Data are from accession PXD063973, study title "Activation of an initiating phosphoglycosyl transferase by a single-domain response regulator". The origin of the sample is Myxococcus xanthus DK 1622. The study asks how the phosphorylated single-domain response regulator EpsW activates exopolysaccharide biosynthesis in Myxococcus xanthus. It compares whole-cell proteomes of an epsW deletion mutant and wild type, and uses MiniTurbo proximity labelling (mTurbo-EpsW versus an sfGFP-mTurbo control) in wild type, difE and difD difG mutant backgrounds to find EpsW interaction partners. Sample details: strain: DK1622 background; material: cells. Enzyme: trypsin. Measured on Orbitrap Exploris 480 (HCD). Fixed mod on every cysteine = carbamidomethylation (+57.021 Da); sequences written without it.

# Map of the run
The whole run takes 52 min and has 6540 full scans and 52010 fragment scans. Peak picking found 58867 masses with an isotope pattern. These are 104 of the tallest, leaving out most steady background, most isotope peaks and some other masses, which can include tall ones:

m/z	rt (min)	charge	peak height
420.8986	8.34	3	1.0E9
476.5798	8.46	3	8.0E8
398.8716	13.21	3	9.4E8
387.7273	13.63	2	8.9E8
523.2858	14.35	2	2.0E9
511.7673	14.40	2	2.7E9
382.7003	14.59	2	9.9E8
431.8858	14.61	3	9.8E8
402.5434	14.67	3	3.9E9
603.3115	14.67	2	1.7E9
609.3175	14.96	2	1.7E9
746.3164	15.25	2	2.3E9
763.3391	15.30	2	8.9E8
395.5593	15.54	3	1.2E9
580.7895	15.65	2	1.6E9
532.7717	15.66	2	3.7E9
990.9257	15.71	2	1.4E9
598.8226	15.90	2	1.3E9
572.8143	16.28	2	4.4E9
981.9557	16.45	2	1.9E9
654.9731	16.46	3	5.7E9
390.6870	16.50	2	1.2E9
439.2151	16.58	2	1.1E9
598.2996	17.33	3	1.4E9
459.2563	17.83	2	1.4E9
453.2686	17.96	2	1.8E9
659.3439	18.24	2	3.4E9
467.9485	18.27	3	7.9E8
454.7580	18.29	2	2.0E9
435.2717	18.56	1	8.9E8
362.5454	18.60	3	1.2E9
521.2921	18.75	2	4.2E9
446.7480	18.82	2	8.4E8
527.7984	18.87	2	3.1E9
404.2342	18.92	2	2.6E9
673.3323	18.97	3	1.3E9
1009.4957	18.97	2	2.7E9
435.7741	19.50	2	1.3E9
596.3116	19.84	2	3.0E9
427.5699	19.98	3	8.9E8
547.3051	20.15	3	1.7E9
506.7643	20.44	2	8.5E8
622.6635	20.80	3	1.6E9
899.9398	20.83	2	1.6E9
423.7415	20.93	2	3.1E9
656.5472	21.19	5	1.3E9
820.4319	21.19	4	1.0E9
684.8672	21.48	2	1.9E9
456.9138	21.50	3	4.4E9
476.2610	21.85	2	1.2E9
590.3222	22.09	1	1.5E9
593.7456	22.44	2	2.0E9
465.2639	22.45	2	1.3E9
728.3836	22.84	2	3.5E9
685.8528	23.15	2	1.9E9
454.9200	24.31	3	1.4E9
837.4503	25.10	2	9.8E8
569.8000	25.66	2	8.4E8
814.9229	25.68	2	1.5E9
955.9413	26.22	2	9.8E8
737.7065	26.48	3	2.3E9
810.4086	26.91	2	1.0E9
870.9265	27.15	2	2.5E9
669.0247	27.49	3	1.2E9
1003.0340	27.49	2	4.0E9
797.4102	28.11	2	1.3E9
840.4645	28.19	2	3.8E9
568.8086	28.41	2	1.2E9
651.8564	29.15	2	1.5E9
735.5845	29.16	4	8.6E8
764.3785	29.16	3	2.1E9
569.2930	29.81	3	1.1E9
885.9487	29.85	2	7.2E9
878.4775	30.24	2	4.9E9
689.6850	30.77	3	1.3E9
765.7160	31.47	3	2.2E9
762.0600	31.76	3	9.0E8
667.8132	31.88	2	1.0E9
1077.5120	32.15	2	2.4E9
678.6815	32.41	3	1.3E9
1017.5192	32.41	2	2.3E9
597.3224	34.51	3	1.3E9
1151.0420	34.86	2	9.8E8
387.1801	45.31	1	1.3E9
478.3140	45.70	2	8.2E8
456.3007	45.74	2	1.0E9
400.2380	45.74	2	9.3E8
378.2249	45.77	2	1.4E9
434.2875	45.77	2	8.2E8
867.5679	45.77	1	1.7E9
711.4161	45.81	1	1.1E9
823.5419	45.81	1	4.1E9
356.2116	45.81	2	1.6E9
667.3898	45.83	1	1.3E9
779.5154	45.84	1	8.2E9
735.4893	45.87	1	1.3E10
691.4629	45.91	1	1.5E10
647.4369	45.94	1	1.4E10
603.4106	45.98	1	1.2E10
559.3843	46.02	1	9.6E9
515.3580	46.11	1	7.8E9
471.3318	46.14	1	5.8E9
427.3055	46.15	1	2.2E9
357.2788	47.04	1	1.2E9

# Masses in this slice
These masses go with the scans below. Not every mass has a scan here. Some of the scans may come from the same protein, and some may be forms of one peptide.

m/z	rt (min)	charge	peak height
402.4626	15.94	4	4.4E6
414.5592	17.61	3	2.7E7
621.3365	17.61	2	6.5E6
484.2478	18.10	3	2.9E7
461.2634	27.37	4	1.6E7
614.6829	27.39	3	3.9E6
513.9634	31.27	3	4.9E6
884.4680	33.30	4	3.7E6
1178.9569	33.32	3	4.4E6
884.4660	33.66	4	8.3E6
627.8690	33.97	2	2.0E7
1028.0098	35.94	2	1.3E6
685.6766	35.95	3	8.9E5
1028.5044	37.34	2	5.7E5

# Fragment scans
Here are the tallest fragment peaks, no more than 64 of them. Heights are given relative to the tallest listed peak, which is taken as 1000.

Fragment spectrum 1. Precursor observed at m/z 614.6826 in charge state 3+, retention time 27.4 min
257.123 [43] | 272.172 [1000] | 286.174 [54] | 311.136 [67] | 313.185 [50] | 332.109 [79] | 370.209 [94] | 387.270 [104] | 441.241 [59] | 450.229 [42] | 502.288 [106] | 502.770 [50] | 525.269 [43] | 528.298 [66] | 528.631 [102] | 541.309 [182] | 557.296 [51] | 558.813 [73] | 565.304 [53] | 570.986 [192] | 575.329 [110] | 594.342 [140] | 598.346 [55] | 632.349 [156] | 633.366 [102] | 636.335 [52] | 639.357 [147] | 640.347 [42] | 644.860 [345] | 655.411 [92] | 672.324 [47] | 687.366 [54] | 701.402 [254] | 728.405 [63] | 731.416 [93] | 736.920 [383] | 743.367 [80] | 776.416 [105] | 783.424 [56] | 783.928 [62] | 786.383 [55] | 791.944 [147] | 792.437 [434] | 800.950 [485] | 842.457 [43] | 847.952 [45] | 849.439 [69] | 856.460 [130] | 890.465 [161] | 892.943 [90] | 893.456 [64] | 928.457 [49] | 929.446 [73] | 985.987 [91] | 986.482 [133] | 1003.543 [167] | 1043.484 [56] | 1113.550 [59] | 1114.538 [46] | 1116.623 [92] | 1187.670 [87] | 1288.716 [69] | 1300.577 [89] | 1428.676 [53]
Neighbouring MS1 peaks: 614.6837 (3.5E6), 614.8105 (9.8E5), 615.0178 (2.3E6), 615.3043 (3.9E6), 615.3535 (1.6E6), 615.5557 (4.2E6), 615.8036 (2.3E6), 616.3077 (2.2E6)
Candidate: LQQALTALLNHHDVLR (confidence 99%)
Assigned peaks:
m/z 387.270: y3
m/z 639.357: y5
m/z 776.416: y6
m/z 890.465: y7
m/z 1003.543: y8
m/z 1116.623: y9
m/z 558.813: y9++
m/z 1187.670: y10
m/z 594.342: y10++
m/z 1288.716: y11
m/z 644.860: y11++
m/z 701.402: y12++
m/z 736.920: y13++
m/z 800.950: y14++
m/z 370.209: b3
m/z 441.241: b4
m/z 636.335: y11-NH3++
m/z 728.405: y13-NH3++
m/z 791.944: y14-H2O++
m/z 792.437: y14-NH3++
m/z 856.460: y15-NH3++
m/z 257.123: int. QQ
m/z 286.174: int. ALT
m/z 313.185: int. QAL

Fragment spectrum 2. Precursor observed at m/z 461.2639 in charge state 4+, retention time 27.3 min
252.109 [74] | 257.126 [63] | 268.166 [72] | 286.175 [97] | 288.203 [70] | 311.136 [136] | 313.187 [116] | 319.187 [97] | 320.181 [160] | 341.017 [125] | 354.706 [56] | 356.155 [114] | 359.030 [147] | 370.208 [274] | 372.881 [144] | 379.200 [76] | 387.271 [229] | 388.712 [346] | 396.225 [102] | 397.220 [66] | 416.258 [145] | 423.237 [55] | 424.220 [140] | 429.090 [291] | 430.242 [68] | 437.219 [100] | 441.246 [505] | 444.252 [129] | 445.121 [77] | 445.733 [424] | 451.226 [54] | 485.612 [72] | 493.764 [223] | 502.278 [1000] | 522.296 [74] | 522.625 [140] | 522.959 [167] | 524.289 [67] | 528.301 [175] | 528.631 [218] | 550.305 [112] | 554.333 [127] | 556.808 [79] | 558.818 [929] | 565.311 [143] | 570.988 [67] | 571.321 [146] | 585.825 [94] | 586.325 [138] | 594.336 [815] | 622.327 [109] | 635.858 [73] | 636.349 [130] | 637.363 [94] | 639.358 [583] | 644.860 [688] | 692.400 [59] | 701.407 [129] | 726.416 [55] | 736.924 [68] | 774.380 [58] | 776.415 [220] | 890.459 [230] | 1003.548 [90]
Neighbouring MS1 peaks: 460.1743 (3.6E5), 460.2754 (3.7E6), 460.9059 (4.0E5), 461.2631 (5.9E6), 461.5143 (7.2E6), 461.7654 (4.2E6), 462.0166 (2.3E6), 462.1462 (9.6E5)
The same neutral mass as scan 1, in a different charge state and at about the same time. The peaks in common include that scan's y6, y7, y8, y9++, y10++, y11++, y12++ and y13++.
Candidate: LQQALTALLNHHDVLR (confidence 99%)
Assigned peaks:
m/z 288.203: y2
m/z 387.271: y3
m/z 639.358: y5
m/z 320.181: y5++
m/z 776.415: y6
m/z 388.712: y6++
m/z 890.459: y7
m/z 445.733: y7++
m/z 1003.548: y8
m/z 502.278: y8++
m/z 558.818: y9++
m/z 372.881: y9+++
m/z 594.336: y10++
m/z 644.860: y11++
m/z 430.242: y11+++
m/z 701.407: y12++
m/z 736.924: y13++
m/z 370.208: b3
m/z 441.246: b4
m/z 554.333: b5
m/z 726.416: b7
m/z 622.327: y5-NH3
m/z 437.219: y7-NH3++
m/z 493.764: y8-NH3++
m/z 550.305: y9-NH3++
m/z 585.825: y10-NH3++
m/z 635.858: y11-H2O++
m/z 636.349: y11-NH3++
m/z 692.400: y12-H2O++
m/z 423.237: b4-H2O
m/z 424.220: b4-NH3
m/z 637.363: b6-H2O
m/z 252.109: int. NH
m/z 257.126: int. QQ
m/z 268.166: int. ALT-H2O
m/z 286.175: int. ALT
m/z 313.187: int. QAL

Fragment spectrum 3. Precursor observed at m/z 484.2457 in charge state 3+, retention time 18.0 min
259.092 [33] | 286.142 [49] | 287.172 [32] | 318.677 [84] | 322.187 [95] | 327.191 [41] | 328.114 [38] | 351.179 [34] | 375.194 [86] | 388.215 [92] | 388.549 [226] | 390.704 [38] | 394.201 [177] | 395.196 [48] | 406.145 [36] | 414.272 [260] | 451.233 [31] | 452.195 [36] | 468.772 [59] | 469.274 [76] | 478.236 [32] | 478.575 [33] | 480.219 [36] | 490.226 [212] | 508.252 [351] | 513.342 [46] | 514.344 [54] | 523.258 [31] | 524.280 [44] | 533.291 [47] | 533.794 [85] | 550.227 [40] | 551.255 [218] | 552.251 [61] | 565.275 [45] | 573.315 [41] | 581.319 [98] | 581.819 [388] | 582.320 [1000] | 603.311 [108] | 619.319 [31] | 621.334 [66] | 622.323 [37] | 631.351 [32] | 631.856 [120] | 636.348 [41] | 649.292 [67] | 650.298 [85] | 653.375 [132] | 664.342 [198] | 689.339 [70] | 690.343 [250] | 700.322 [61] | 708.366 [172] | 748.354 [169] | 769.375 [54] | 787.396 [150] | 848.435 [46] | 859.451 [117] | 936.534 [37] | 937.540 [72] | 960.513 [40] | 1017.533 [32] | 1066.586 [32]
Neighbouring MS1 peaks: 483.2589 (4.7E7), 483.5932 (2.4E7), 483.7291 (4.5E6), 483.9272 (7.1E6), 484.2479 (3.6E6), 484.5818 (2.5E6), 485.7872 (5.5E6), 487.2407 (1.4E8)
Candidate: VNHEALPSLDEAR (confidence 99%)
Assigned peaks:
m/z 375.194: y3
m/z 490.226: y4
m/z 603.311: y5
m/z 690.343: y6
m/z 787.396: y7
m/z 394.201: y7++
m/z 619.319: y11++
m/z 351.179: b3
m/z 480.219: b4
m/z 551.255: b5
m/z 664.342: b6
m/z 848.435: b8
m/z 769.375: y7-H2O
m/z 636.348: a6
m/z 478.575: p-NH3+++
m/z 451.233: int. HEAL

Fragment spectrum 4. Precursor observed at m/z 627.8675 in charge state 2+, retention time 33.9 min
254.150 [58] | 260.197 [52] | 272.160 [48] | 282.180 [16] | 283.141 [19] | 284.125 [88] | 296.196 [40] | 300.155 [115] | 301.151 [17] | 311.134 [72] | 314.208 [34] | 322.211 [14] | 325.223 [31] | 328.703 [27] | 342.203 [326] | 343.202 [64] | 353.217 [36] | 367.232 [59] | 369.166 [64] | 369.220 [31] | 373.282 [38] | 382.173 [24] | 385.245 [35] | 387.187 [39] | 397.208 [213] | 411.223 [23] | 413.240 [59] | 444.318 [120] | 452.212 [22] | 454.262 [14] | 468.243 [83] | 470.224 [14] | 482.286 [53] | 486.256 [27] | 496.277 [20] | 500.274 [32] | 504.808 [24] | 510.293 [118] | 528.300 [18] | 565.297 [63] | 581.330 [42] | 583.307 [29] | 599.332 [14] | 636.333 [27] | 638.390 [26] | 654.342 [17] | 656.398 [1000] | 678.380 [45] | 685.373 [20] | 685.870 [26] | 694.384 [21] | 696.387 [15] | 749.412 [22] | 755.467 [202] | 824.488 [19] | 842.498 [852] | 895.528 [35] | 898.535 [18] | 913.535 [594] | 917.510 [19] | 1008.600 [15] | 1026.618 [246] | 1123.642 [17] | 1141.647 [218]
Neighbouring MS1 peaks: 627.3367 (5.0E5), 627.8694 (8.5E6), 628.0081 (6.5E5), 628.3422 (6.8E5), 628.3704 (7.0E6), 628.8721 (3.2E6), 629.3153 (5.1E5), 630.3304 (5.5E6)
Candidate: IDLASVPDALLK (confidence 99%)
Assigned peaks:
m/z 260.197: y2
m/z 373.282: y3
m/z 444.318: y4
m/z 656.398: y6
m/z 328.703: y6++
m/z 755.467: y7
m/z 842.498: y8
m/z 913.535: y9
m/z 1026.618: y10
m/z 1141.647: y11
m/z 342.203: b3
m/z 413.240: b4
m/z 500.274: b5
m/z 696.387: b7
m/z 638.390: y6-H2O
m/z 824.488: y8-H2O
m/z 895.528: y9-H2O
m/z 1008.600: y10-H2O
m/z 504.808: y10-H2O++
m/z 1123.642: y11-H2O
m/z 581.330: b6-H2O
m/z 678.380: b7-H2O
m/z 314.208: a3
m/z 385.245: a4
m/z 254.150: int. LAS-H2O
m/z 272.160: int. LAS
m/z 284.125: int. PDA
m/z 300.155: int. DLA
m/z 387.187: int. DLAS
m/z 397.208: int. PDAL
m/z 510.293: int. PDALL

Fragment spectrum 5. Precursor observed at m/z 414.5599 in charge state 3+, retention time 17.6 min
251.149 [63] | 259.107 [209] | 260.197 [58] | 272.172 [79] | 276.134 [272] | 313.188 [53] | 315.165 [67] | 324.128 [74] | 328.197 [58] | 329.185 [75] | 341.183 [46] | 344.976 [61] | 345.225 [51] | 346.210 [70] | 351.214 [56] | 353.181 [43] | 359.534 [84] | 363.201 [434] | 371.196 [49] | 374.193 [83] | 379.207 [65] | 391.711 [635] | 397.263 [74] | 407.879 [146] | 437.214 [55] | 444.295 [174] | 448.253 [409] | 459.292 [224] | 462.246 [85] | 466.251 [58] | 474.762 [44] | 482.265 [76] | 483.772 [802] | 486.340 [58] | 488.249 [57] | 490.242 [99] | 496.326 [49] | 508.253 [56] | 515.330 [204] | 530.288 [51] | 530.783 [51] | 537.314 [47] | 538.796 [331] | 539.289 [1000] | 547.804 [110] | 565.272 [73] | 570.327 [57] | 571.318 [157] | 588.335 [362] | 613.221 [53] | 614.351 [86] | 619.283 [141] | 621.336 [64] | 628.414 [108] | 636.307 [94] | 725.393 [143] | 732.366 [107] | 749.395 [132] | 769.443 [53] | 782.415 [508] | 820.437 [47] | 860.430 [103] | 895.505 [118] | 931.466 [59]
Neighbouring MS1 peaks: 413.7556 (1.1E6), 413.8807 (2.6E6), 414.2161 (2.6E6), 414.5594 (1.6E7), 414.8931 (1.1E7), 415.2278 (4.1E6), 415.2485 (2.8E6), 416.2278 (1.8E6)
Candidate: FQALGHELQAK (confidence 99%)
Assigned peaks:
m/z 346.210: y3
m/z 459.292: y4
m/z 588.335: y5
m/z 725.393: y6
m/z 363.201: y6++
m/z 782.415: y7
m/z 391.711: y7++
m/z 895.505: y8
m/z 448.253: y8++
m/z 483.772: y9++
m/z 547.804: y10++
m/z 276.134: b2
m/z 328.197: y3-H2O
m/z 329.185: y3-NH3
m/z 570.327: y5-H2O
m/z 474.762: y9-H2O++
m/z 538.796: y10-H2O++
m/z 539.289: y10-NH3++
m/z 259.107: b2-NH3
m/z 621.336: p++
m/z 313.188: int. QAL
m/z 324.128: int. GHE
m/z 379.207: int. ALGH
m/z 437.214: int. LGHE
m/z 508.253: int. HELQ

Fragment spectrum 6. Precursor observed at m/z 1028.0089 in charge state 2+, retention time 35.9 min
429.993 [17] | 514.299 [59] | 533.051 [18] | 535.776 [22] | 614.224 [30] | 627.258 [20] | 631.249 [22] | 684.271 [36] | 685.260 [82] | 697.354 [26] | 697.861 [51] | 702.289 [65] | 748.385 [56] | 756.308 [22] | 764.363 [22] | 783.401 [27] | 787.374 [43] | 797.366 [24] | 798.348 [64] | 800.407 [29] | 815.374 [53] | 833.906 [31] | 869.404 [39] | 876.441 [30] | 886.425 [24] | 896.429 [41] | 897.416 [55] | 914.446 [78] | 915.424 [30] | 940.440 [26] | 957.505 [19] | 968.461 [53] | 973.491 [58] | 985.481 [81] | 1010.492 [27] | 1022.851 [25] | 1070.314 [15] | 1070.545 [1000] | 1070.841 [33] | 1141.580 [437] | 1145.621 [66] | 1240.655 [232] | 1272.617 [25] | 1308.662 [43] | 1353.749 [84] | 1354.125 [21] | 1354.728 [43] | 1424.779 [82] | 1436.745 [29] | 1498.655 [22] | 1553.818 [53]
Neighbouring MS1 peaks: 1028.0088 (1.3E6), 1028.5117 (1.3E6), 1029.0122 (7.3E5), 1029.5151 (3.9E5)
Candidate: NGSGWEALVAPPGAPMPFTR (confidence 90%)
Assigned peaks:
m/z 748.385: y6
m/z 876.441: y8
m/z 973.491: y9
m/z 1070.545: y10
m/z 535.776: y10++
m/z 1141.580: y11
m/z 1240.655: y12
m/z 1353.749: y13
m/z 1424.779: y14
m/z 1553.818: y15
m/z 631.249: b6
m/z 702.289: b7
m/z 815.374: b8
m/z 914.446: b9
m/z 985.481: b10
m/z 614.224: b6-NH3
m/z 684.271: b7-H2O
m/z 685.260: b7-NH3
m/z 797.366: b8-H2O
m/z 798.348: b8-NH3
m/z 896.429: b9-H2O
m/z 897.416: b9-NH3
m/z 968.461: b10-NH3
m/z 787.374: a8

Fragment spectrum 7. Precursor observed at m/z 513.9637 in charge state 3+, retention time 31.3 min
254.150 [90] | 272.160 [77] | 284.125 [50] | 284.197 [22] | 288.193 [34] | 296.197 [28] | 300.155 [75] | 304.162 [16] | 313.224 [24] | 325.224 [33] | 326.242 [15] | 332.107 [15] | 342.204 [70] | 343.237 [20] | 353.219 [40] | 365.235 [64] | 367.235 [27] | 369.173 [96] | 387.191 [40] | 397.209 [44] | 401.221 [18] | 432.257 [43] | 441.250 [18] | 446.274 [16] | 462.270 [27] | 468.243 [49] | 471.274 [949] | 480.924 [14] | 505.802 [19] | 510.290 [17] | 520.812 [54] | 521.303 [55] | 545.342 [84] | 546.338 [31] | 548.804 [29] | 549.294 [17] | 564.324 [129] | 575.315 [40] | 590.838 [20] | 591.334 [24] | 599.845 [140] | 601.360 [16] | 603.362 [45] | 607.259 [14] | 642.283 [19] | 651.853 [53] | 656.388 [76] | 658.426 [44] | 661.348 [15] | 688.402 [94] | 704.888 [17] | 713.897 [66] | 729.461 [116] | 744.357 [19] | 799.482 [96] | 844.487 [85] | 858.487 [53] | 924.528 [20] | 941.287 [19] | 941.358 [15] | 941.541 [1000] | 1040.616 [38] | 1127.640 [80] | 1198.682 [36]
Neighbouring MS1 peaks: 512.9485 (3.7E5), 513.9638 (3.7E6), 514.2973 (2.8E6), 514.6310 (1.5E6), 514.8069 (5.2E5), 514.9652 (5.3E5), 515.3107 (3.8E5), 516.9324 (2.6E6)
Compared with scan 4, the neutral mass is about 285.15 Da heavier. Recurring here: that scan's b3. Shifted by that mass, divided by the ion's charge: that scan's y2 to 545.342 (y4 here), y3 to 658.426 (y5 here), y4 to 729.461 (y6 here), y6 to 941.541 (y8 here), y6++ to 471.274 (y8++ here).
Candidate: IDLASVPDALLKER (confidence 99%)
Assigned peaks:
m/z 304.162: y2
m/z 432.257: y3
m/z 545.342: y4
m/z 658.426: y5
m/z 729.461: y6
m/z 365.235: y6++
m/z 844.487: y7
m/z 941.541: y8
m/z 471.274: y8++
m/z 1040.616: y9
m/z 520.812: y9++
m/z 1127.640: y10
m/z 564.324: y10++
m/z 1198.682: y11
m/z 599.845: y11++
m/z 656.388: y12++
m/z 713.897: y13++
m/z 342.204: b3
m/z 924.528: y8-NH3
m/z 462.270: y8-H2O++
m/z 590.838: y11-H2O++
m/z 591.334: y11-NH3++
m/z 704.888: y13-H2O++
m/z 254.150: int. LAS-H2O
m/z 272.160: int. LAS
m/z 284.125: int. PDA
m/z 300.155: int. DLA
m/z 387.191: int. DLAS
m/z 397.209: int. PDAL
m/z 510.290: int. PDALL

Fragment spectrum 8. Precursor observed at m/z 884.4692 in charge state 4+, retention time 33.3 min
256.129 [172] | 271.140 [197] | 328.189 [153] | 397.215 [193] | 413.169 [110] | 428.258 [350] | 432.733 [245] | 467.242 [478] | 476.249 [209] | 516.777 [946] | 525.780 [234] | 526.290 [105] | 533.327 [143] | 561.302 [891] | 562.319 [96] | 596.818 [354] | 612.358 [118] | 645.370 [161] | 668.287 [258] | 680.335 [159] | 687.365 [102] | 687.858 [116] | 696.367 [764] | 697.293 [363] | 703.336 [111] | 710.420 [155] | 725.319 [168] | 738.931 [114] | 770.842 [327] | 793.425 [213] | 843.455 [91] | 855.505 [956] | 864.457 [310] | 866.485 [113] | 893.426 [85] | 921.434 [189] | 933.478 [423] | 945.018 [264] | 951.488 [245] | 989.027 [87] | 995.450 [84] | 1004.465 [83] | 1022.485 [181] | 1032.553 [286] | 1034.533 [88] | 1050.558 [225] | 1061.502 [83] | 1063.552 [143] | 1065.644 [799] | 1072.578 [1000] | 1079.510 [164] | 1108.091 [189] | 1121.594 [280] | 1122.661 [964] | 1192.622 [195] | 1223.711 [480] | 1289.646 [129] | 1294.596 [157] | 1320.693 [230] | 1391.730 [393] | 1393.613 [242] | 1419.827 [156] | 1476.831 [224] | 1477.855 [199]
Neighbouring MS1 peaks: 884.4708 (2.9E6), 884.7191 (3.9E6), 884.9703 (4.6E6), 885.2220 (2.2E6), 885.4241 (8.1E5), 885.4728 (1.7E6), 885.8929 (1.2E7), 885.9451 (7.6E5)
Candidate: HQTIAELASVAAQAPASPDAEGPVTGPLPLTQIQR (confidence 99%)
Assigned peaks:
m/z 645.370: y5
m/z 855.505: y7
m/z 428.258: y7++
m/z 1065.644: y9
m/z 533.327: y9++
m/z 1122.661: y10
m/z 1223.711: y11
m/z 612.358: y11++
m/z 1419.827: y13
m/z 710.420: y13++
m/z 738.931: y14++
m/z 945.018: y18++
m/z 1072.578: y21++
m/z 1108.091: y22++
m/z 680.335: b6
m/z 793.425: b7
m/z 397.215: b7++
m/z 864.457: b8
m/z 432.733: b8++
m/z 951.488: b9
m/z 476.249: b9++
m/z 1050.558: b10
m/z 525.780: b10++
m/z 1121.594: b11
m/z 561.302: b11++
m/z 1192.622: b12
m/z 596.818: b12++
m/z 1320.693: b13
m/z 1391.730: b14
m/z 696.367: b14++
m/z 1063.552: y21-H2O++
m/z 933.478: b9-H2O
m/z 467.242: b9-H2O++
m/z 1032.553: b10-H2O
m/z 516.777: b10-H2O++
m/z 687.365: b14-H2O++
m/z 687.858: b14-NH3++
m/z 256.129: int. PAS
m/z 271.140: int. AAQ
m/z 413.169: int. PDAE

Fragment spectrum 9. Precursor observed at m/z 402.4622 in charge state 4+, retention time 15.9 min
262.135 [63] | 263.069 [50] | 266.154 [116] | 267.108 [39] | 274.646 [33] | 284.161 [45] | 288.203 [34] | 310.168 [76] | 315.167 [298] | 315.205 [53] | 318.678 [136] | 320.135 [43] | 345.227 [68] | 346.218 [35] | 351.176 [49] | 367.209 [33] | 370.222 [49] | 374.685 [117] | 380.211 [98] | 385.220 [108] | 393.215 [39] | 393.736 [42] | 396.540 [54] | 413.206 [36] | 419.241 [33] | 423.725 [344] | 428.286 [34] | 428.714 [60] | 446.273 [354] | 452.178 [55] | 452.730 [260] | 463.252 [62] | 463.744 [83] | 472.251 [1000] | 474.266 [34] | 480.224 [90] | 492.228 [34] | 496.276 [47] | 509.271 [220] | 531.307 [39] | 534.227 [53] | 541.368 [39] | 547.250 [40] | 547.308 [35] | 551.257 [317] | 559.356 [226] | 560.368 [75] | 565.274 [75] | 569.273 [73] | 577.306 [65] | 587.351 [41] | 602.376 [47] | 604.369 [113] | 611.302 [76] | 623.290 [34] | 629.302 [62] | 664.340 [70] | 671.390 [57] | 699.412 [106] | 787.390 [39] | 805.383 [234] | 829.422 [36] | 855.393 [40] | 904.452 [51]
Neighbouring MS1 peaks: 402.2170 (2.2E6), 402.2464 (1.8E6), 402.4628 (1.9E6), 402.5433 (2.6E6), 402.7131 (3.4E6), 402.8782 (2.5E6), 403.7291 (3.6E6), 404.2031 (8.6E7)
Relative to scan 3, this peptide measures about 156.10 Da heavier. Recurring here: that scan's b3, b4, b5 and b6. Shifted by that mass, divided by the ion's charge: that scan's y3 to 531.307 (y4 here), y7++ to 472.251 (y8++ here).
Candidate: VNHEALPSLDEARR (confidence 99%)
Assigned peaks:
m/z 531.307: y4
m/z 266.154: y4++
m/z 380.211: y6++
m/z 423.725: y7++
m/z 472.251: y8++
m/z 315.167: y8+++
m/z 351.176: b3
m/z 480.224: b4
m/z 551.257: b5
m/z 664.340: b6
m/z 629.302: y5-NH3
m/z 829.422: y7-NH3
m/z 463.252: y8-H2O++
m/z 463.744: y8-NH3++
m/z 534.227: b5-NH3
m/z 267.108: int. HE
m/z 413.206: int. PSLD
Probably mixed in: STLVGHDTFTK, charge 3, m/z 402.54; its peaks: y4 496.276, y5 611.302, y7 805.383, y8 904.452

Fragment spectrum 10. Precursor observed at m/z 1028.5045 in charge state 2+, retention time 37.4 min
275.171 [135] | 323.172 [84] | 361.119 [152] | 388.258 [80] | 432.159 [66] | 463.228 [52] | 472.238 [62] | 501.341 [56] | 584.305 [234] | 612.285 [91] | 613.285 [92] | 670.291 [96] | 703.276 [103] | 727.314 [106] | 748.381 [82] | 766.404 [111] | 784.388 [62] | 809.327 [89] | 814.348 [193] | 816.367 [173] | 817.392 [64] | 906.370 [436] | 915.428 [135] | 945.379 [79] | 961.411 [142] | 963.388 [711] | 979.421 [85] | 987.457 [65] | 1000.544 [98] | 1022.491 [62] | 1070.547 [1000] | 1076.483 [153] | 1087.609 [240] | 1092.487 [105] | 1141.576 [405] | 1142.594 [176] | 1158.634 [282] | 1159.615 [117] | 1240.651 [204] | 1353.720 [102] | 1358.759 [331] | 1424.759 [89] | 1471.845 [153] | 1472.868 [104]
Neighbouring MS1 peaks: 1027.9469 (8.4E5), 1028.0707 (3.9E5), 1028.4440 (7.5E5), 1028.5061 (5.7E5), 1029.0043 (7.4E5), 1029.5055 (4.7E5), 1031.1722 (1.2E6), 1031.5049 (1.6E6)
Compared with scan 6, this peptide measures about 0.99 Da heavier. The peaks in common include scan 6's y6, y10, y11, y12, y13 and y14. Shifted by that mass: scan 6's b7 to 703.276, b8 to 816.367, b9 to 915.428.
Candidate: N[Deamidated]GSGWEALVAPPGAPMPFTR (confidence 80%)
Assigned peaks:
m/z 748.381: y6
m/z 1070.547: y10
m/z 1141.576: y11
m/z 1240.651: y12
m/z 1353.720: y13
m/z 1424.759: y14
m/z 703.276: b7
m/z 816.367: b8
m/z 915.428: b9
m/z 323.172: int. APPG

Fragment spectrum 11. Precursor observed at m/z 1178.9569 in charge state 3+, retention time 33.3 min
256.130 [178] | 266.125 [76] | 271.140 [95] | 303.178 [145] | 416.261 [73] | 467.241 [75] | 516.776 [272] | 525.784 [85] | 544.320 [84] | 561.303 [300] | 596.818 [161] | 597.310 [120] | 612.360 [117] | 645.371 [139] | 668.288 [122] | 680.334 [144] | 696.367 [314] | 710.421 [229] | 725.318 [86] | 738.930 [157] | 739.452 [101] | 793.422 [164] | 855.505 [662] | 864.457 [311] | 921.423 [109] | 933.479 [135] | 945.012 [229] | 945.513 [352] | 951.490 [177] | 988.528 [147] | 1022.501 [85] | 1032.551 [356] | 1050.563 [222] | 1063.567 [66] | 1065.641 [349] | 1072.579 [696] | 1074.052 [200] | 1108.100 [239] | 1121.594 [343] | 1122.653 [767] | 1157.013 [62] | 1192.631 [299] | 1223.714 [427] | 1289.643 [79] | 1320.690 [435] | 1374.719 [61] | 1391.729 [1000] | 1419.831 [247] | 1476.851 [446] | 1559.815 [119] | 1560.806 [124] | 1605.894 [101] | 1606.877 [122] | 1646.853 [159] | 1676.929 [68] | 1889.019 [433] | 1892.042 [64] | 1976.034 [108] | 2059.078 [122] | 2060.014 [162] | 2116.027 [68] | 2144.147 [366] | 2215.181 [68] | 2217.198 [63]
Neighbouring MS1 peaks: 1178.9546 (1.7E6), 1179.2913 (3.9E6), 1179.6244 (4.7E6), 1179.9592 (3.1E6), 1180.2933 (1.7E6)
The same neutral mass as scan 8, in a different charge state and at about the same time. Recurring here: that scan's y11, y11++, y13, y13++, y14++, y18++, y21++ and y22++.
Candidate: HQTIAELASVAAQAPASPDAEGPVTGPLPLTQIQR (confidence 99%)
Assigned peaks:
m/z 303.178: y2
m/z 416.261: y3
m/z 544.320: y4
m/z 645.371: y5
m/z 855.505: y7
m/z 1065.641: y9
m/z 1122.653: y10
m/z 1223.714: y11
m/z 612.360: y11++
m/z 1419.831: y13
m/z 710.421: y13++
m/z 1476.851: y14
m/z 738.930: y14++
m/z 1605.894: y15
m/z 1676.929: y16
m/z 1889.019: y18
m/z 945.012: y18++
m/z 1976.034: y19
m/z 988.528: y19++
m/z 2144.147: y21
m/z 1072.579: y21++
m/z 2215.181: y22
m/z 1108.100: y22++
m/z 266.125: b2
m/z 680.334: b6
m/z 793.422: b7
m/z 864.457: b8
m/z 951.490: b9
m/z 1050.563: b10
m/z 525.784: b10++
m/z 1121.594: b11
m/z 561.303: b11++
m/z 1192.631: b12
m/z 596.818: b12++
m/z 1320.690: b13
m/z 1391.729: b14
m/z 696.367: b14++
m/z 1559.815: b16
m/z 1646.853: b17
m/z 2116.027: b22
m/z 1063.567: y21-H2O++
m/z 933.479: b9-H2O
m/z 467.241: b9-H2O++
m/z 1032.551: b10-H2O
m/z 516.776: b10-H2O++
m/z 1374.719: b14-NH3
m/z 256.130: int. PAS
m/z 271.140: int. AAQ
m/z 945.513: y18++ isotope
m/z 1560.806: b16 isotope

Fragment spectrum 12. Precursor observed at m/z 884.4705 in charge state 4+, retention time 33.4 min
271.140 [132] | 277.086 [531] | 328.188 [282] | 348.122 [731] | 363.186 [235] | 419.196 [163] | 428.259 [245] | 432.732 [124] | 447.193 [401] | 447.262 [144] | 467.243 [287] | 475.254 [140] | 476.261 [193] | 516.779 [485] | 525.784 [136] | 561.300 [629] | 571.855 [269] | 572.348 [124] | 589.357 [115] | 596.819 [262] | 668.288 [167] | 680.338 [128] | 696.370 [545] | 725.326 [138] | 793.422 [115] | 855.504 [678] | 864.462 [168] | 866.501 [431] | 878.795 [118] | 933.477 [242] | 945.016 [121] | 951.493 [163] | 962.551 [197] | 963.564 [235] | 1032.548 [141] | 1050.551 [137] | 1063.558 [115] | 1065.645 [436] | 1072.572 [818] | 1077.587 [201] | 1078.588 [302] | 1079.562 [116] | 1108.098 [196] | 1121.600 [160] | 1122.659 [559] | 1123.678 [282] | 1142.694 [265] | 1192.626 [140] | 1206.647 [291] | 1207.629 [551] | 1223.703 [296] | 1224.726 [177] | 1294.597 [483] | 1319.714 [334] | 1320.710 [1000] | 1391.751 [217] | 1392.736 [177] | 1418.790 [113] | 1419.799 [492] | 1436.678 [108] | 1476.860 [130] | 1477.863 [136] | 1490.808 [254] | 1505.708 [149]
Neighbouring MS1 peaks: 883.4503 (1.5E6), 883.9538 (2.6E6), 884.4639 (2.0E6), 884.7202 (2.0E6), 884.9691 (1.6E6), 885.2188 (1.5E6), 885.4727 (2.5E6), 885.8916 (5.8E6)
The same neutral mass as scan 11, at another charge and at about the same time. Shared peaks include scan 11's y7, y9, y10, y11, y14, y18++, y21++ and y22++.
Candidate: HQTIAELASVAAQAPASPDAEGPVTGPLPLTQIQR (confidence 90%)
Assigned peaks:
m/z 855.504: y7
m/z 428.259: y7++
m/z 1065.645: y9
m/z 1122.659: y10
m/z 1223.703: y11
m/z 1476.860: y14
m/z 945.016: y18++
m/z 1072.572: y21++
m/z 1108.098: y22++
m/z 1207.629: y24++
m/z 680.338: b6
m/z 793.422: b7
m/z 864.462: b8
m/z 432.732: b8++
m/z 951.493: b9
m/z 1050.551: b10
m/z 525.784: b10++
m/z 1121.600: b11
m/z 561.300: b11++
m/z 1192.626: b12
m/z 596.819: b12++
m/z 1320.710: b13
m/z 1391.751: b14
m/z 696.370: b14++
m/z 1063.558: y21-H2O++
m/z 933.477: b9-H2O
m/z 467.243: b9-H2O++
m/z 1032.548: b10-H2O
m/z 516.779: b10-H2O++
m/z 271.140: int. AAQ
m/z 1477.863: y14 isotope

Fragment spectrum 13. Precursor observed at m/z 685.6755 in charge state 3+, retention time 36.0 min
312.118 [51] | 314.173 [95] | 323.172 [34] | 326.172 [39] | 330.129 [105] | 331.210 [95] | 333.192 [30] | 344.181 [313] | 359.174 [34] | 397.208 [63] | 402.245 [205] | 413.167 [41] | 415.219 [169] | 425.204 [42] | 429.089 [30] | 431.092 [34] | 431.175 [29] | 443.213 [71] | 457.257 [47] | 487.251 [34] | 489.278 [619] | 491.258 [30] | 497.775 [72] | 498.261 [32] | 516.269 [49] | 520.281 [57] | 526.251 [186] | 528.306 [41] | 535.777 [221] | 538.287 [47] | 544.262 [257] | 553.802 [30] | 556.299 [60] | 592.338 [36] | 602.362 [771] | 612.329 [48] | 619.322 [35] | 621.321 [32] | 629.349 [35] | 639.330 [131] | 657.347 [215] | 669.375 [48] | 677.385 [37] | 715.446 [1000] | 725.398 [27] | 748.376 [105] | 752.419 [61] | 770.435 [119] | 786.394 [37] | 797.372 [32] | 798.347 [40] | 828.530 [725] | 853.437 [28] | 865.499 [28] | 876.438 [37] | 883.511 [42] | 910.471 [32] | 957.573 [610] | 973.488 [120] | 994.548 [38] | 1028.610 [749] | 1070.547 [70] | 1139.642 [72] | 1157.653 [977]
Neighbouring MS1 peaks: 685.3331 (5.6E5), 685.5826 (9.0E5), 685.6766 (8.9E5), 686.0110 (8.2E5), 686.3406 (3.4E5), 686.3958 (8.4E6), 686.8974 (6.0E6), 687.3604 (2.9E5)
Same neutral mass as scan 6, in a different charge state and at about the same time. The peaks in common include scan 6's y6, y8, y9, y10 and y10++.
Candidate: NGSGWEALVAPPGAPMPFTR (confidence 90%)
Assigned peaks:
m/z 520.281: y4
m/z 326.172: y5++
m/z 748.376: y6
m/z 876.438: y8
m/z 973.488: y9
m/z 487.251: y9++
m/z 1070.547: y10
m/z 535.777: y10++
m/z 797.372: b8-H2O
m/z 798.347: b8-NH3
Probably mixed in: TLEAEILLSAVGR, charge 2, m/z 686.40; its peaks: y3 331.210, b3 344.181, y4 402.245, b4 415.219, y5 489.278, b5 544.262, y6 602.362, b6 657.347, y7 715.446, y8 828.530, b8 883.511, y9 957.573, y10 1028.610, y11 1157.653

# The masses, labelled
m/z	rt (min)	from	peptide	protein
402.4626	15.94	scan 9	VNHEALPSLDEARR	Non-ribosomal peptide synthase (Q1D3K7)
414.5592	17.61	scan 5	FQALGHELQAK	Non-ribosomal peptide synthase (Q1D3K7)
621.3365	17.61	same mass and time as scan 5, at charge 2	FQALGHELQAK	Non-ribosomal peptide synthase (Q1D3K7)
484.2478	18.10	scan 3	VNHEALPSLDEAR	Non-ribosomal peptide synthase (Q1D3K7)
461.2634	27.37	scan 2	LQQALTALLNHHDVLR	Non-ribosomal peptide synthase (Q1D3K7)
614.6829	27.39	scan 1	LQQALTALLNHHDVLR	Non-ribosomal peptide synthase (Q1D3K7)
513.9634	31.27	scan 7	IDLASVPDALLKER	Non-ribosomal peptide synthase (Q1D3K7)
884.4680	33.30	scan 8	HQTIAELASVAAQAPASPDAEGPVTGPLPLTQIQR	Non-ribosomal peptide synthase (Q1D3K7)
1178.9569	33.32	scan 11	HQTIAELASVAAQAPASPDAEGPVTGPLPLTQIQR	Non-ribosomal peptide synthase (Q1D3K7)
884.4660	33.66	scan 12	HQTIAELASVAAQAPASPDAEGPVTGPLPLTQIQR	Non-ribosomal peptide synthase (Q1D3K7)
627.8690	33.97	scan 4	IDLASVPDALLK	Non-ribosomal peptide synthase (Q1D3K7)
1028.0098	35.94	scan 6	NGSGWEALVAPPGAPMPFTR	Non-ribosomal peptide synthase (Q1D3K7)
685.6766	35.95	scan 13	NGSGWEALVAPPGAPMPFTR	Non-ribosomal peptide synthase (Q1D3K7)
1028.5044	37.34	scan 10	N[Deamidated]GSGWEALVAPPGAPMPFTR (uncertain)	Non-ribosomal peptide synthase (Q1D3K7), if the peptide is right

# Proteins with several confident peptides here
- Scans 1, 2, 3, 4, 5, 6, 7, 8, 9, 11, 12 and 13: 8 peptides of Non-ribosomal peptide synthase (MXAN_4598, Q1D3K7). These scans cover residues 948-961, 1029-1063, 1093-1108 and 1114-1158 of its 1515 residues. Scan 10 may belong here too.